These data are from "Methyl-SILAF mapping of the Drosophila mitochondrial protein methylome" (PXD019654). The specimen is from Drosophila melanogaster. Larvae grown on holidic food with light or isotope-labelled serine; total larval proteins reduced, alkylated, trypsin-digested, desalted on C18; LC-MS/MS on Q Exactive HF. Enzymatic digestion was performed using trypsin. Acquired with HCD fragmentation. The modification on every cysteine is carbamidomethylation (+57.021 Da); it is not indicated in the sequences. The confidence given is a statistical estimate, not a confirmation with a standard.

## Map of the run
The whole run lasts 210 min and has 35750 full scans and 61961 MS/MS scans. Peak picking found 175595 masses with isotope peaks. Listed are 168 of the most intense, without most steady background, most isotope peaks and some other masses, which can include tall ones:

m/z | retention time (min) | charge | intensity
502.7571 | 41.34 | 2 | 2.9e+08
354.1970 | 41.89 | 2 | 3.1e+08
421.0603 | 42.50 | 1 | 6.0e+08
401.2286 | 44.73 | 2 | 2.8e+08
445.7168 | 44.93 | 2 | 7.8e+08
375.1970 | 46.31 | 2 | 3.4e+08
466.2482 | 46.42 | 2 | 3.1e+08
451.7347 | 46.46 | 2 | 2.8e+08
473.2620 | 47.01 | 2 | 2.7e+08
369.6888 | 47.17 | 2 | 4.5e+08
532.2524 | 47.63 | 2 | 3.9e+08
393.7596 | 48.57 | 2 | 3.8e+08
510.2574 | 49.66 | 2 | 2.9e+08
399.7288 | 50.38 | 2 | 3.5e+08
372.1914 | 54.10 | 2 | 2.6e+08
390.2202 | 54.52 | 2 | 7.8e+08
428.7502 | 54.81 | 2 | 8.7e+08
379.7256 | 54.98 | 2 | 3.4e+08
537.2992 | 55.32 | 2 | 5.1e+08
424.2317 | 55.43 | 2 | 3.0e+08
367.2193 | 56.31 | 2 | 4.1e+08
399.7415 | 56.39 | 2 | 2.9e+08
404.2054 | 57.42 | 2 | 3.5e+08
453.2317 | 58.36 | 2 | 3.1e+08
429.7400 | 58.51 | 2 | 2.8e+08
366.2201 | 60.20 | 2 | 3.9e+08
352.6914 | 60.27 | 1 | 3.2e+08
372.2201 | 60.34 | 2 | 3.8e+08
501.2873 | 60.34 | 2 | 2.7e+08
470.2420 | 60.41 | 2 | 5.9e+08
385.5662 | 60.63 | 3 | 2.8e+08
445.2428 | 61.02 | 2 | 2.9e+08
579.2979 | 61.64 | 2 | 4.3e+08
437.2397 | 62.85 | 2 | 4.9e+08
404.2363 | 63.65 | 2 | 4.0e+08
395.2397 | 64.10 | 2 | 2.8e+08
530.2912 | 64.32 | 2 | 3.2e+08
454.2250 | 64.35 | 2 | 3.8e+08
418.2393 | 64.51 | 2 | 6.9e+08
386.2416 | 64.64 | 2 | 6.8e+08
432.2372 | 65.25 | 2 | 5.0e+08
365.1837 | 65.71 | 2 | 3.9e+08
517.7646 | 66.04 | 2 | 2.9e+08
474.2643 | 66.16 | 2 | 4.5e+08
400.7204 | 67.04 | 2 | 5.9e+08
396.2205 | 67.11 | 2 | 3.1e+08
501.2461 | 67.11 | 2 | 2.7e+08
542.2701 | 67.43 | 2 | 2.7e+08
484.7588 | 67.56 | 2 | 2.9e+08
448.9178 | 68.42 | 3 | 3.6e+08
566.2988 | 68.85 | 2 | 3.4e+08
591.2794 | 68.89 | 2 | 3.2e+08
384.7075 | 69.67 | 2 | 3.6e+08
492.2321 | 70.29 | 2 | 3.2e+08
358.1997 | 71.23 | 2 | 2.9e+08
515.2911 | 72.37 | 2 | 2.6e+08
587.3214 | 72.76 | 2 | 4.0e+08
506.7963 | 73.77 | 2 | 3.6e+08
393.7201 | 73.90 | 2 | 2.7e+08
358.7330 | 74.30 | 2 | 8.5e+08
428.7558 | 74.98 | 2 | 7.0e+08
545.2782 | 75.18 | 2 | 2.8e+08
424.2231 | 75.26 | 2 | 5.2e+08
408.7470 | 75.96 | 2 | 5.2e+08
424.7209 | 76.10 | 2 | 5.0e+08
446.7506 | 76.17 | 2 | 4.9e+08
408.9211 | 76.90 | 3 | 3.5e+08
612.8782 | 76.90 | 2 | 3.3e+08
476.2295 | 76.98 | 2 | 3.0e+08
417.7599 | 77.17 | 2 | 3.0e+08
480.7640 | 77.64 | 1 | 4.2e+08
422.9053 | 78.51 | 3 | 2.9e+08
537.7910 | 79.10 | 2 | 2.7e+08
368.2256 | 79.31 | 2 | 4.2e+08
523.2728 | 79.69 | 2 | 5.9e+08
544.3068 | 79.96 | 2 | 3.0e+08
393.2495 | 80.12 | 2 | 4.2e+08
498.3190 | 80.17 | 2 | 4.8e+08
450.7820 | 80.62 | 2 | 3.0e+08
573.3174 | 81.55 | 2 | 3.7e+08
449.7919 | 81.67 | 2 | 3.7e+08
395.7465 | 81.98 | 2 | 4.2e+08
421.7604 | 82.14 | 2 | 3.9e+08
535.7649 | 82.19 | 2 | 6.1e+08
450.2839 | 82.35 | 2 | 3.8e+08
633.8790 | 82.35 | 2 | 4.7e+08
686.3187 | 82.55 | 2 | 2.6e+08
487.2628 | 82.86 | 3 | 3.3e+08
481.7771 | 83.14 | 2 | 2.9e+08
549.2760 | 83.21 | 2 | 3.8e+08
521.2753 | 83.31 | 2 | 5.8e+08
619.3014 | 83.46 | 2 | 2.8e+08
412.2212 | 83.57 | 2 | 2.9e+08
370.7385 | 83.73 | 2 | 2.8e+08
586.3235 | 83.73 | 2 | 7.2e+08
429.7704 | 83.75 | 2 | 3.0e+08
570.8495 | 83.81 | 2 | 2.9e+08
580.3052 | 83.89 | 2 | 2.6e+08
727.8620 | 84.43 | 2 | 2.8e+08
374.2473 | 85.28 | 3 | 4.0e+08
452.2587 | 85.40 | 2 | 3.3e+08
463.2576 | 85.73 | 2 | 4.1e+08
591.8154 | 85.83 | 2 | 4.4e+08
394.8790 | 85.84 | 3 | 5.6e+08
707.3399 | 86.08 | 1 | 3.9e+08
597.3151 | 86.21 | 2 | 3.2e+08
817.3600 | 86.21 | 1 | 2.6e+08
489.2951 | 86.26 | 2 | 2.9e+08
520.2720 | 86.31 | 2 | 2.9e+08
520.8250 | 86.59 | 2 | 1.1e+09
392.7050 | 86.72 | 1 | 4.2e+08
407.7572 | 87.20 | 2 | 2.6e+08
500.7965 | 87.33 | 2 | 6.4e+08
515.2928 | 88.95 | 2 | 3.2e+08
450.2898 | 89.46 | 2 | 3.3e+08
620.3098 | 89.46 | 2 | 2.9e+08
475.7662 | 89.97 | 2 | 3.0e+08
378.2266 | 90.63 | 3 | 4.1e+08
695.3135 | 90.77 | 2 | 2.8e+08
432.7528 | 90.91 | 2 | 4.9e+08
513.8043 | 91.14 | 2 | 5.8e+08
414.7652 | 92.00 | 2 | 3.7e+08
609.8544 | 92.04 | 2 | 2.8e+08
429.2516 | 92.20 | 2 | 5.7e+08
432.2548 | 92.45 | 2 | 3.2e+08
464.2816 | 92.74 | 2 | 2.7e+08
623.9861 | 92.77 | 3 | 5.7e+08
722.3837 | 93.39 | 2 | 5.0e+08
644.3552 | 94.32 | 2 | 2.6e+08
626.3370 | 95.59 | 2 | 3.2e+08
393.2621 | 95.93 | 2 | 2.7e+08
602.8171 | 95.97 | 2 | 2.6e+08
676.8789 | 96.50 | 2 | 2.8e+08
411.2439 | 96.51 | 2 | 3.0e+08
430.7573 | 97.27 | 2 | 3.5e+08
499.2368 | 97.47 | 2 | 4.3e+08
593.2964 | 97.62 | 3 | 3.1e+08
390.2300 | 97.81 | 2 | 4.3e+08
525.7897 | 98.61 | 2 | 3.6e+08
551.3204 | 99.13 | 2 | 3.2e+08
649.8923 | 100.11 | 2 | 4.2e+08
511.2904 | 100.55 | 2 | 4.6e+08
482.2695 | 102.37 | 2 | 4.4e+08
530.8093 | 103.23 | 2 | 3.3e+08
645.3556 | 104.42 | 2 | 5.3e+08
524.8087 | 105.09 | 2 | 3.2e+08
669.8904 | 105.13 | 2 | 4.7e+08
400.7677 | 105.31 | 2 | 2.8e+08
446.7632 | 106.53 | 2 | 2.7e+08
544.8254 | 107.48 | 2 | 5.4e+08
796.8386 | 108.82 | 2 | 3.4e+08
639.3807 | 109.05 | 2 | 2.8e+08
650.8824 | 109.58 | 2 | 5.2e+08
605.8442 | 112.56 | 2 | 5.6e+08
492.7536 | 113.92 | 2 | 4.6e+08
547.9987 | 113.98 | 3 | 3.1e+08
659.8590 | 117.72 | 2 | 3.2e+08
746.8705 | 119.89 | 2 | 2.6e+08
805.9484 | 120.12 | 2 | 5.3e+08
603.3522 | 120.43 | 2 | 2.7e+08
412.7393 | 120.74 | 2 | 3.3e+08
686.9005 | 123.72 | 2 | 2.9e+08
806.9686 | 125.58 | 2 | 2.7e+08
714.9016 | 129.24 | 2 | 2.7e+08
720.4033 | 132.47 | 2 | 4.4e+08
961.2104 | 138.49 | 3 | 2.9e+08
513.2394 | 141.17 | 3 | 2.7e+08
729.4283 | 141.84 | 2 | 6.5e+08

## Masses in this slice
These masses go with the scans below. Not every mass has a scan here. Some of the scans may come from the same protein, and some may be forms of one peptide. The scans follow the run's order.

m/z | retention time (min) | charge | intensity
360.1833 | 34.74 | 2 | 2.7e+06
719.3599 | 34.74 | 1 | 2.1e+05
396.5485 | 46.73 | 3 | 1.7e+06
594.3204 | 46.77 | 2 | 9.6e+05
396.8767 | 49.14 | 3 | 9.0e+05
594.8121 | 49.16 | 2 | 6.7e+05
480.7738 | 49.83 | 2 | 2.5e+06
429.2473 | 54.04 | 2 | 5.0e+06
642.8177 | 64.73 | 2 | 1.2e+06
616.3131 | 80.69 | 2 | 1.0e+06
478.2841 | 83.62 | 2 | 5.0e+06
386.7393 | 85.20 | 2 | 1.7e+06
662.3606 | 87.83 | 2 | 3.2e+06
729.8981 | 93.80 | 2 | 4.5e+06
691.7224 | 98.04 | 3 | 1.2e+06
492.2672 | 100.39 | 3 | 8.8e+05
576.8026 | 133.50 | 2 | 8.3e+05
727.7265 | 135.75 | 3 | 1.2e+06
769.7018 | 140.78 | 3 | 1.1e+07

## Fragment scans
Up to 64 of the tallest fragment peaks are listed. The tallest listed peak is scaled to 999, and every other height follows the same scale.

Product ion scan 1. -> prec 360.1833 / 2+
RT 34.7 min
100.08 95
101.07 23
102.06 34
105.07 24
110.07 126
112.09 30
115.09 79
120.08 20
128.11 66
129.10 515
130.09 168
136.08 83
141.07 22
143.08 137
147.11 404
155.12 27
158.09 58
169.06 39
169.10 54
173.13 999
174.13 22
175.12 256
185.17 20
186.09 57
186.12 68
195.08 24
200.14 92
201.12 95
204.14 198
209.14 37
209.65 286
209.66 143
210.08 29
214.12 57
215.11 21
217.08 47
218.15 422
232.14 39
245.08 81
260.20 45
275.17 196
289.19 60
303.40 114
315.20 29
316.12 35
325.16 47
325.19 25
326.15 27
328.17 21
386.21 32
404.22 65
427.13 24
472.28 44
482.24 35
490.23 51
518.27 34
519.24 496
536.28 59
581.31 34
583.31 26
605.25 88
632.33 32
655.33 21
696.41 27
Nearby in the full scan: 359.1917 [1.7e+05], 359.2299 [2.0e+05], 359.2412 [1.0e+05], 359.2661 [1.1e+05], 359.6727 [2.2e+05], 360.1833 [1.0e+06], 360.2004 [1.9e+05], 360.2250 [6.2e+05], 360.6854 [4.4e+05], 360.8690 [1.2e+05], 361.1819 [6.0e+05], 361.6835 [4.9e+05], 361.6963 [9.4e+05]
Candidate: SIDEAGK 99%
Protein: Iron-sulfur cluster assembly enzyme IscU (IscU, Q9VHK6)
Marked peaks:
m/z 102.06: immonium E
m/z 129.10: y1-H2O+
m/z 130.09: y1-NH3+
m/z 147.11: y1+
m/z 173.13: a2+
m/z 186.12: y2-H2O+
m/z 201.12: b2+
m/z 204.14: y2+
m/z 217.08: int DE-CO
m/z 245.08: int DE
m/z 275.17: y3+
m/z 316.12: int DEA
m/z 386.21: y4-H2O+
m/z 404.22: y4+
m/z 519.24: y5+
m/z 632.33: y6+

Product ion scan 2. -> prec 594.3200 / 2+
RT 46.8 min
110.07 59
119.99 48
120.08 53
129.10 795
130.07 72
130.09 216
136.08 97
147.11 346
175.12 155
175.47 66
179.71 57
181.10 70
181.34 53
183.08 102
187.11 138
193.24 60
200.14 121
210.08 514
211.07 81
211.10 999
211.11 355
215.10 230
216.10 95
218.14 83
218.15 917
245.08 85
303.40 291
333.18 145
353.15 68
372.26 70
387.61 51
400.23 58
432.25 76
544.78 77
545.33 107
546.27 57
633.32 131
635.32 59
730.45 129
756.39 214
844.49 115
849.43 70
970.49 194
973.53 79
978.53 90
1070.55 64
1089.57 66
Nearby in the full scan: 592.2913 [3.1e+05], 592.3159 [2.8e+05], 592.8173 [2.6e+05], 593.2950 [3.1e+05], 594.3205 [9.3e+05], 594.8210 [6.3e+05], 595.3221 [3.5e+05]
Candidate: VDENGKIVDAK 99%
Protein: Iron-sulfur cluster assembly enzyme IscU (IscU, Q9VHK6)
Marked peaks:
m/z 129.10: y1-H2O+
m/z 130.09: y1-NH3+
m/z 147.11: y1+
m/z 187.11: a2+
m/z 200.14: y2-H2O+
m/z 215.10: b2+
m/z 218.15: y2+
m/z 333.18: y3+
m/z 432.25: y4+
m/z 544.78: y10++
m/z 545.33: y5+
m/z 730.45: y7+
m/z 756.39: b7+
m/z 844.49: y8+
m/z 970.49: b9+
m/z 973.53: y9+
m/z 1070.55: y10-H2O+

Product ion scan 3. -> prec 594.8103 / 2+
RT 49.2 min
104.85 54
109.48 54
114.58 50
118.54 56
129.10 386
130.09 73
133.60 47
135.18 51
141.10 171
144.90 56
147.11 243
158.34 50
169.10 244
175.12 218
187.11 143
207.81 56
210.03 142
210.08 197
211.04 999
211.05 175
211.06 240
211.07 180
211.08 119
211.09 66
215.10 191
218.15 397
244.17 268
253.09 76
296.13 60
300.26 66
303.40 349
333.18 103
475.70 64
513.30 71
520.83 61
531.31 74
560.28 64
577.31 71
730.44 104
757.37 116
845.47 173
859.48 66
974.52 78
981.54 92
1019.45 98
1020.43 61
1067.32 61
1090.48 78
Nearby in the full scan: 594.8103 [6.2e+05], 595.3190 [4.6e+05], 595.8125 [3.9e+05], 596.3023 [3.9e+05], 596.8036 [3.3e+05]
Against scan 2, the neutral mass is about 0.98 Da heavier. The peaks in common include that scan's b2+, y1+, y2+, y3+ and y7+. Shifted by that mass: that scan's b7+ to 757.37, y8+ to 845.47, y9+ to 974.52.
Candidate: VDEN[Deamidated]GKIVDAK 98%
Protein: Iron-sulfur cluster assembly enzyme IscU (IscU, Q9VHK6)
Marked peaks:
m/z 129.10: y1-H2O+
m/z 130.09: y1-NH3+
m/z 147.11: y1+
m/z 187.11: a2+
m/z 215.10: b2+
m/z 218.15: y2+
m/z 333.18: y3+
m/z 730.44: y7+
m/z 757.37: b7+
m/z 845.47: y8+
m/z 974.52: y9+

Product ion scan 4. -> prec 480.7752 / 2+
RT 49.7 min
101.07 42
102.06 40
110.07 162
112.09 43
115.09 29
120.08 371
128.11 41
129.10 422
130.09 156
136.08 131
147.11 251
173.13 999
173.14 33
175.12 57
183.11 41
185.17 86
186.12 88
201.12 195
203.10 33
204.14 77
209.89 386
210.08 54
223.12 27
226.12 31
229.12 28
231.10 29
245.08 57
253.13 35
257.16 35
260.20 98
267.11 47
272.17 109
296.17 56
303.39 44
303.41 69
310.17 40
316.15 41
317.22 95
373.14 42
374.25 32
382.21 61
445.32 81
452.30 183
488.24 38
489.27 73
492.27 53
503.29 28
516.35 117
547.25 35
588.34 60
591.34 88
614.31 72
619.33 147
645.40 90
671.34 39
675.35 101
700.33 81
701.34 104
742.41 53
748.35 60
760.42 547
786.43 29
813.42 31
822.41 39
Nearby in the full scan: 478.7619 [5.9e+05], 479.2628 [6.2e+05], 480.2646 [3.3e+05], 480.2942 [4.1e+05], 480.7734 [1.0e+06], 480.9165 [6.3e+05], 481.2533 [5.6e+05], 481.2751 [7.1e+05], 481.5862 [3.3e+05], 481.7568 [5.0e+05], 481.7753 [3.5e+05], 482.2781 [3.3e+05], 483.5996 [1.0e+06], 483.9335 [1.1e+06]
Relative to scan 1, the neutral mass is about 241.18 Da heavier. Shared peaks include that scan's b2+ and y1+. Shifted by that mass: scan 1's y2+ to 445.32 (y4+ here), y3+ to 516.35 (y5+ here), y4+ to 645.40 (y6+ here), y5+ to 760.42 (y7+ here).
Candidate: SIDEAGKLK 99%
Protein: Iron-sulfur cluster assembly enzyme IscU (IscU, Q9VHK6)
Marked peaks:
m/z 102.06: immonium E
m/z 129.10: y1-H2O+
m/z 130.09: y1-NH3+
m/z 147.11: y1+
m/z 173.13: a2+
m/z 183.11: b2-H2O+
m/z 186.12: int GK
m/z 201.12: b2+
m/z 229.12: int ID
m/z 245.08: int DE
m/z 257.16: int AGK
m/z 260.20: y2+
m/z 316.15: b3+
m/z 373.14: int DEAG
m/z 445.32: y4+
m/z 516.35: y5+
m/z 645.40: y6+
m/z 742.41: y7-H2O+
m/z 760.42: y7+

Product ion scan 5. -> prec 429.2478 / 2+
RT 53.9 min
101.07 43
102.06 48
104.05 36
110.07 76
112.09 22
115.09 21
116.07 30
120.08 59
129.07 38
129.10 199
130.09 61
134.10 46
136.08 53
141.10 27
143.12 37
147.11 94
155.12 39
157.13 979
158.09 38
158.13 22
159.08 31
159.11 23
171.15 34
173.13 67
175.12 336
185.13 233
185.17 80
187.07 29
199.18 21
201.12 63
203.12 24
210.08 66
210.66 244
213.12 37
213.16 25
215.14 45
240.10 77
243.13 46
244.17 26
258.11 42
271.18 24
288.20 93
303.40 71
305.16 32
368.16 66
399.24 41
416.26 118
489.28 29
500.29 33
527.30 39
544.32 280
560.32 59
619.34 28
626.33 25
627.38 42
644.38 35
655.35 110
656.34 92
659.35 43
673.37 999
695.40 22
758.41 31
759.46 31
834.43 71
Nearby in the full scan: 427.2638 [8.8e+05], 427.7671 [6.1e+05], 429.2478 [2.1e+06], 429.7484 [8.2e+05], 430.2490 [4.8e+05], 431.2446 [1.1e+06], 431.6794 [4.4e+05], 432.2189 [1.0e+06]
Candidate: AIEQQLR 99%
Protein: Tyrosine--tRNA ligase, mitochondrial (TyrRS-m, Q9W107)
Marked peaks:
m/z 101.07: immonium Q
m/z 102.06: immonium E
m/z 112.09: immonium R-NH3
m/z 157.13: a2+
m/z 158.09: y1-NH3+
m/z 175.12: y1+
m/z 185.13: b2+
m/z 215.14: int IE-CO
m/z 240.10: int EQ-H2O
m/z 243.13: int IE
m/z 258.11: int EQ
m/z 271.18: y2-NH3+
m/z 288.20: y2+
m/z 399.24: y3-NH3+
m/z 416.26: y3+
m/z 527.30: y4-NH3+
m/z 544.32: y4+
m/z 655.35: y5-H2O+
m/z 656.34: y5-NH3+
m/z 673.37: y5+

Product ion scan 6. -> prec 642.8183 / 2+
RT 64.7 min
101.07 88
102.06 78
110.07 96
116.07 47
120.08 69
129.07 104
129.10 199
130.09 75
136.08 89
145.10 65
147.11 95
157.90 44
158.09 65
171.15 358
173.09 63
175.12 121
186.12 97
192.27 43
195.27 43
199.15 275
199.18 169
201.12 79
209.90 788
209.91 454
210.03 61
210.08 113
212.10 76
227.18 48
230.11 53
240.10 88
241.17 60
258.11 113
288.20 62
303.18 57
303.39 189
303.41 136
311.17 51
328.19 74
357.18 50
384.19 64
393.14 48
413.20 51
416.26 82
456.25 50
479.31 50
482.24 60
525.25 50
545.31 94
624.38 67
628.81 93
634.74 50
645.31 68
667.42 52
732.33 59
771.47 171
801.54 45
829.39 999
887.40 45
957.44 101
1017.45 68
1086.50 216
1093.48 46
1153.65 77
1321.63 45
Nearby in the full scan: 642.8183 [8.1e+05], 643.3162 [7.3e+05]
Candidate: VVEQPSYSYGR 99%
Protein: LD43171p (Dmel\CG32564, Q8IR01)
Marked peaks:
m/z 101.07: immonium Q
m/z 102.06: immonium E
m/z 136.08: immonium Y
m/z 158.09: y1-NH3+
m/z 171.15: a2+
m/z 175.12: y1+
m/z 199.15: b2+
m/z 328.19: b3+
m/z 357.18: int VEQ
m/z 456.25: b4+
m/z 482.24: y4+
m/z 645.31: y5+
m/z 732.33: y6+
m/z 829.39: y7+
m/z 957.44: y8+
m/z 1086.50: y9+
m/z 1093.48: b10-NH3+

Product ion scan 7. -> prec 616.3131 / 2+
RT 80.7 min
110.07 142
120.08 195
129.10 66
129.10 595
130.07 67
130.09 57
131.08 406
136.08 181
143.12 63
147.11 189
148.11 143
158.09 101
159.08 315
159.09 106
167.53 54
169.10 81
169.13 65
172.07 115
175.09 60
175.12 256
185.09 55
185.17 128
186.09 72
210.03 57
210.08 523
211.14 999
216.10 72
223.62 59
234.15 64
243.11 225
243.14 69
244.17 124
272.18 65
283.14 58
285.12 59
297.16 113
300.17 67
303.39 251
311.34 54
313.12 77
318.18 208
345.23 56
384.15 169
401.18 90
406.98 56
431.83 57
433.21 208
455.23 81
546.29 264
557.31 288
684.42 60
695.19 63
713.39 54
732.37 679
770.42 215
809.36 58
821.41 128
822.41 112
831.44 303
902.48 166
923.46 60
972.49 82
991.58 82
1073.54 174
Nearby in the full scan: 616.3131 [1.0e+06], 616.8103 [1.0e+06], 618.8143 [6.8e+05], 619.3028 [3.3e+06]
Candidate: SAGNAVWLDGNK 90%
Protein: Tyrosine--tRNA ligase, mitochondrial (TyrRS-m, Q9W107)
Marked peaks:
m/z 129.10: y1-H2O+
m/z 130.09: y1-NH3+
m/z 131.08: a2+
m/z 147.11: y1+
m/z 159.08: b2+
m/z 159.09: immonium W
m/z 216.10: b3+
m/z 243.11: int AGN
m/z 313.12: b4-NH3+
m/z 318.18: y3+
m/z 384.15: b5-NH3+
m/z 401.18: b5+
m/z 433.21: y4+
m/z 546.29: y5+
m/z 732.37: y6+
m/z 831.44: y7+
m/z 902.48: y8+
m/z 1073.54: y10+

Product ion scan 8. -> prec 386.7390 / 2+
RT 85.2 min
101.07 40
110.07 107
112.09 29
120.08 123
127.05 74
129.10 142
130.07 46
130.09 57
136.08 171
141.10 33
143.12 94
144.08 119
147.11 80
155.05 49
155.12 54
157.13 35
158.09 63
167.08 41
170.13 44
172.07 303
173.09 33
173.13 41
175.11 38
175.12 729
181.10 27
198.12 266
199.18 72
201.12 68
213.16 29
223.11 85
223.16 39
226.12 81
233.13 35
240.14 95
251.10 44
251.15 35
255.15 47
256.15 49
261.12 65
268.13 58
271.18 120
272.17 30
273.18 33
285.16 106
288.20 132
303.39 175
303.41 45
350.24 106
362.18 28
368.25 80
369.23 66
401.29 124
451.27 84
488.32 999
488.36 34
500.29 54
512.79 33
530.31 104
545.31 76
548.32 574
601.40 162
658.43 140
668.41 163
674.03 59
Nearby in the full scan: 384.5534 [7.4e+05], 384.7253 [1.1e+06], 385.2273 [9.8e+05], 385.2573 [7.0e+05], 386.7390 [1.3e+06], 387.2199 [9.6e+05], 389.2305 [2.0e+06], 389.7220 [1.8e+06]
Candidate: NGISLLR 99%
Protein: Tyrosine--tRNA ligase, mitochondrial (TyrRS-m, Q9W107)
Marked peaks:
m/z 112.09: immonium R-NH3
m/z 144.08: a2+
m/z 155.05: b2-NH3+
m/z 158.09: y1-NH3+
m/z 172.07: b2+
m/z 173.13: int IS-CO
m/z 175.12: y1+
m/z 201.12: int IS
m/z 268.13: b3-NH3+
m/z 271.18: y2-NH3+
m/z 285.16: b3+
m/z 288.20: y2+
m/z 401.29: y3+
m/z 488.32: y4+
m/z 601.40: y5+
m/z 658.43: y6+

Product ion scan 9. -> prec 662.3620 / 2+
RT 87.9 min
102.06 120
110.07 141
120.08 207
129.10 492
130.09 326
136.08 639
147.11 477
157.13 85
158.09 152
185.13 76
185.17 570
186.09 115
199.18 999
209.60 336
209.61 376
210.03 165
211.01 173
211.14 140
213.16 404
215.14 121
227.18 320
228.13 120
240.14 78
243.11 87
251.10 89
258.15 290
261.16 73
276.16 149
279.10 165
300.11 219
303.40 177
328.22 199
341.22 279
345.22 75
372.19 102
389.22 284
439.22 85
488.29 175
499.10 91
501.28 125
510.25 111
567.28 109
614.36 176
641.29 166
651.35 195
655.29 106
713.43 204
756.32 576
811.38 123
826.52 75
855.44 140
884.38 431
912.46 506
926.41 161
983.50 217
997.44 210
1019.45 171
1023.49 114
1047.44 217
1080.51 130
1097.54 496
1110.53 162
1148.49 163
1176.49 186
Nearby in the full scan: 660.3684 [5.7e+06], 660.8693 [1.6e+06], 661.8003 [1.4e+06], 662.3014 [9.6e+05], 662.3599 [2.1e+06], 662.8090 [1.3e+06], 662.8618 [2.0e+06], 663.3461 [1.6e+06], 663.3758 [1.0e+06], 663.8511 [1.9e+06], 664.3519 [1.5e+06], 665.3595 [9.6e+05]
Candidate: IINAGGFYVNQK 99%
Protein: Tyrosine--tRNA ligase, mitochondrial (TyrRS-m, Q9W107)
Marked peaks:
m/z 120.08: immonium F
m/z 129.10: y1-H2O+
m/z 130.09: y1-NH3+
m/z 136.08: immonium Y
m/z 147.11: y1+
m/z 158.09: int NA-CO
m/z 186.09: int NA
m/z 199.18: a2+
m/z 227.18: b2+
m/z 228.13: int IN
m/z 243.11: int NQ
m/z 258.15: y2-NH3+
m/z 341.22: b3+
m/z 372.19: y3-NH3+
m/z 389.22: y3+
m/z 488.29: y4+
m/z 651.35: y5+
m/z 855.44: y7+
m/z 912.46: y8+
m/z 983.50: y9+
m/z 1080.51: y10-NH3+
m/z 1097.54: y10+

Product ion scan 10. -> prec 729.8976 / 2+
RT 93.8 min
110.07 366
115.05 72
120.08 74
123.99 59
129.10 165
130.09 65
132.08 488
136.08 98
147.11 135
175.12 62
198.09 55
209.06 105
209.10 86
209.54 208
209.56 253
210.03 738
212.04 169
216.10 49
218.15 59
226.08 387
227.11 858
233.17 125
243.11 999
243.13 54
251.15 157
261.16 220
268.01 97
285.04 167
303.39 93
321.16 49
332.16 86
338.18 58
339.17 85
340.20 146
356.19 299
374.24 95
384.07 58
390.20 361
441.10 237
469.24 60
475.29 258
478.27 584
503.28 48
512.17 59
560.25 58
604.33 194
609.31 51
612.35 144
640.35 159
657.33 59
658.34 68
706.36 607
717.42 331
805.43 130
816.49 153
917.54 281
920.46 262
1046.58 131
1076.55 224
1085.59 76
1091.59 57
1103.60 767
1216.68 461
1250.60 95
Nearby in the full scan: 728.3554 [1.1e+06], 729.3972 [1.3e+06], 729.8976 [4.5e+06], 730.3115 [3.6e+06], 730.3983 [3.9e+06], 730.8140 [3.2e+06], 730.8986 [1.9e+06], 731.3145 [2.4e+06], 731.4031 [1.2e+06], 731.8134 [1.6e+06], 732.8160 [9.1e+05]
Candidate: NQLGETVIETNLK 99%
Protein: Tyrosine--tRNA ligase, mitochondrial (TyrRS-m, Q9W107)
Marked peaks:
m/z 129.10: y1-H2O+
m/z 130.09: y1-NH3+
m/z 147.11: y1+
m/z 226.08: b2-NH3+
m/z 243.11: b2+
m/z 338.18: b3-H2O+
m/z 339.17: b3-NH3+
m/z 356.19: b3+
m/z 374.24: y3+
m/z 475.29: y4+
m/z 604.33: y5+
m/z 717.42: y6+
m/z 816.49: y7+
m/z 917.54: y8+
m/z 1046.58: y9+
m/z 1085.59: y10-H2O+
m/z 1103.60: y10+
m/z 1216.68: y11+

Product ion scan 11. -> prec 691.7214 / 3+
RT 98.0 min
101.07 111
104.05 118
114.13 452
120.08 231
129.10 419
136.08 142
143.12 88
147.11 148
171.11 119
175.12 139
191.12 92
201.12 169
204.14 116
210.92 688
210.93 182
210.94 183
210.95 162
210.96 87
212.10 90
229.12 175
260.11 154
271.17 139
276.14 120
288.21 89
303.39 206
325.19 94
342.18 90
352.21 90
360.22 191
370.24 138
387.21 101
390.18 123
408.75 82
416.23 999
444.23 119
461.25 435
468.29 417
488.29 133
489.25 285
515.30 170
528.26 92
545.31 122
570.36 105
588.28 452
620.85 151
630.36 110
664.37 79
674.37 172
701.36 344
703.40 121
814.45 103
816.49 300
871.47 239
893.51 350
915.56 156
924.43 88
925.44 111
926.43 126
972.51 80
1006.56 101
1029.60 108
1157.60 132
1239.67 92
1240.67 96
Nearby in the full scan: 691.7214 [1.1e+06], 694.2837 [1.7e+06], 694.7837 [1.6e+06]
Candidate: AGHRPIALVGGATGLIGDPSGR isolated at M+1 99%
Protein: Tyrosine--tRNA ligase, mitochondrial (TyrRS-m, Q9W107)
Marked peaks:
m/z 101.07: a2+
m/z 175.12: y1+
m/z 342.18: y7-H2O++
m/z 352.21: b7++
m/z 408.75: b8++
m/z 416.23: y4+
m/z 515.30: b11++
m/z 588.28: y6+
m/z 620.85: b14-H2O++
m/z 701.36: y7+
m/z 703.40: b7+
m/z 814.45: y8+
m/z 816.49: b8+
m/z 871.47: y9+
m/z 915.56: b9+
m/z 972.51: y10+
m/z 1029.60: b11+
m/z 1157.60: y13+

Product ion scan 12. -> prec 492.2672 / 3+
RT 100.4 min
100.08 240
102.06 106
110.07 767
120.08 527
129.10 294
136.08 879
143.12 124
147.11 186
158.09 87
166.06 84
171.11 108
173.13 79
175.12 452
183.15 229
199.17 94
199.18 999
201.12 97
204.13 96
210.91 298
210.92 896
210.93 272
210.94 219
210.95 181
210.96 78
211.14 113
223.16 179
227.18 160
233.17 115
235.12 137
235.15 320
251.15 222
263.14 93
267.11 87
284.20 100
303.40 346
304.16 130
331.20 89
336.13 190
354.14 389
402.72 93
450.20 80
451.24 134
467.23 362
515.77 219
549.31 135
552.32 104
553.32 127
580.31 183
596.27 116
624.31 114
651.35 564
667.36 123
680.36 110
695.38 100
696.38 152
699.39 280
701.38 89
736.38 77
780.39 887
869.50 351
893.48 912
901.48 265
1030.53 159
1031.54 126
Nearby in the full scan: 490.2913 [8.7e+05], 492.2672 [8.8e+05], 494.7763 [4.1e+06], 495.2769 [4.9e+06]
Candidate: LLSEHLEALYER isolated at M+2 99%
Protein: RE27477p (Dmel\CG13295, Q9VRT6)
Marked peaks:
m/z 102.06: immonium E
m/z 110.07: immonium H
m/z 136.08: immonium Y
m/z 158.09: y1-NH3+
m/z 173.13: int LS-CO
m/z 175.12: y1+
m/z 199.18: a2+
m/z 201.12: int LS
m/z 223.16: int HL-CO
m/z 227.18: b2+
m/z 251.15: int HL
m/z 267.11: int EH
m/z 304.16: y2+
m/z 336.13: int SEH-H2O
m/z 354.14: int SEH
m/z 402.72: b7-H2O++
m/z 450.20: y3-NH3+
m/z 467.23: y3+
m/z 515.77: y8++
m/z 580.31: b5+
m/z 651.35: y5+
m/z 680.36: y11++
m/z 780.39: y6+
m/z 893.48: b8+
m/z 1030.53: y8+

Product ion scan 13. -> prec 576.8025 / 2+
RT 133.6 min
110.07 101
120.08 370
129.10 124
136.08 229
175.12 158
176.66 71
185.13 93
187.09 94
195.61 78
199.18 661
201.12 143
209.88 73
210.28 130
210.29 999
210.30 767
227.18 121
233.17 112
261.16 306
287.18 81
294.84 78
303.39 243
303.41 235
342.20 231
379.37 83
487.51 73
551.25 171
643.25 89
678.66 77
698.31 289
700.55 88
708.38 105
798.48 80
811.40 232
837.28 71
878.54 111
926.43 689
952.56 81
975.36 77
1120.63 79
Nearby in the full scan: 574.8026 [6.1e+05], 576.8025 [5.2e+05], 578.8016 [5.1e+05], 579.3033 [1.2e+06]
Candidate: LIDIFMNMR 99%
Protein: Phenoloxidase 2 (PPO2, Q9V521)
Marked peaks:
m/z 120.08: immonium F
m/z 175.12: y1+
m/z 199.18: a2+
m/z 227.18: b2+
m/z 342.20: b3+
m/z 551.25: y4+
m/z 698.31: y5+
m/z 811.40: y6+
m/z 926.43: y7+

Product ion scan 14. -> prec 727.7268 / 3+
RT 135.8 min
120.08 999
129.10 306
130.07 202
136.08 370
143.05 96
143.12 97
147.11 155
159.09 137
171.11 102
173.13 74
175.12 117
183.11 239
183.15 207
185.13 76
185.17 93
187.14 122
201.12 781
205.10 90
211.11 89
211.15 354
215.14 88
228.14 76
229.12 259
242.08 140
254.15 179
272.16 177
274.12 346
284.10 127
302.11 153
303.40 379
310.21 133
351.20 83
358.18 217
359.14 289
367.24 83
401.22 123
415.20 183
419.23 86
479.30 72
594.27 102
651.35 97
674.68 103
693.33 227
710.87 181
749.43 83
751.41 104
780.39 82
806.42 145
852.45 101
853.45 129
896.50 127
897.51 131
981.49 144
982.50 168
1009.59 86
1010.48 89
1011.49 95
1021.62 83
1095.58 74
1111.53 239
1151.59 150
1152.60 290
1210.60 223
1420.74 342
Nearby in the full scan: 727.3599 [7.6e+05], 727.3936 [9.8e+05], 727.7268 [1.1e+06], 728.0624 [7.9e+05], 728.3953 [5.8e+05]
Candidate: EVFGLTLPLVTTEEGDKFGK isolated at M+1 99%
Protein: Tyrosine--tRNA ligase, mitochondrial (TyrRS-m, Q9W107)
Marked peaks:
m/z 120.08: immonium F
m/z 129.10: y1-H2O+
m/z 147.11: y1+
m/z 201.12: a2+
m/z 211.11: b2-H2O+
m/z 229.12: b2+
m/z 254.15: int GLT-H2O
m/z 272.16: int GLT
m/z 310.21: int PLV
m/z 351.20: y3+
m/z 358.18: b3-H2O+
m/z 415.20: b4-H2O+
m/z 419.23: int FGLT
m/z 479.30: y4+
m/z 651.35: y6+
m/z 710.87: y13++
m/z 780.39: y7+
m/z 1010.48: y9+
m/z 1011.49: y9+ isotope
m/z 1111.53: y10+
m/z 1210.60: y11+
m/z 1420.74: y13+

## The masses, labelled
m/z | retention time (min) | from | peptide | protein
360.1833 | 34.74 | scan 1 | SIDEAGK | IscU
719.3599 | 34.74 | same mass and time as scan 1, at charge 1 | SIDEAGK | IscU
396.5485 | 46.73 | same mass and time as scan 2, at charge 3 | VDENGKIVDAK | IscU
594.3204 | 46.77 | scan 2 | VDENGKIVDAK | IscU
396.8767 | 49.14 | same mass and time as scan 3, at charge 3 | VDEN[Deamidated]GKIVDAK | IscU
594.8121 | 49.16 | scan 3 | VDEN[Deamidated]GKIVDAK | IscU
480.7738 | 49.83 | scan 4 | SIDEAGKLK | IscU
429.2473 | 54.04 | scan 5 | AIEQQLR | TyrRS-m
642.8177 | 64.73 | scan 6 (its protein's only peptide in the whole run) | VVEQPSYSYGR | LD43171p (Q8IR01) (rests on one peptide)
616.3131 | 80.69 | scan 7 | SAGNAVWLDGNK | TyrRS-m
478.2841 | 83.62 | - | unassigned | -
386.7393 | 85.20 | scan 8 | NGISLLR | TyrRS-m
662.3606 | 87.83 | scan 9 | IINAGGFYVNQK | TyrRS-m
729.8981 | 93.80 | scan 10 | NQLGETVIETNLK | TyrRS-m
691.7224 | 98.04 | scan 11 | AGHRPIALVGGATGLIGDPSGR isolated at M+1 | TyrRS-m
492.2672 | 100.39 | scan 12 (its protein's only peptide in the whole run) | LLSEHLEALYER isolated at M+2 | RE27477p (Q9VRT6) (rests on one peptide)
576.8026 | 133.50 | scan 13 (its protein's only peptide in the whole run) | LIDIFMNMR | PPO2 (rests on one peptide)
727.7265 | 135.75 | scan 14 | EVFGLTLPLVTTEEGDKFGK isolated at M+1 | TyrRS-m
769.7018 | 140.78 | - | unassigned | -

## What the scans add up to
- Scans 1, 2, 3 and 4: 3 peptides of Iron-sulfur cluster assembly enzyme IscU (IscU, Q9VHK6). These scans cover residues 70-80 and 104-112 of its 154 residues.
- Scans 5, 7, 8, 9, 10, 11 and 14: 7 peptides of Tyrosine--tRNA ligase, mitochondrial (TyrRS-m, Q9W107). These scans cover residues 88-109, 114-133, 254-285, 417-428 and 446-452 of its 464 residues.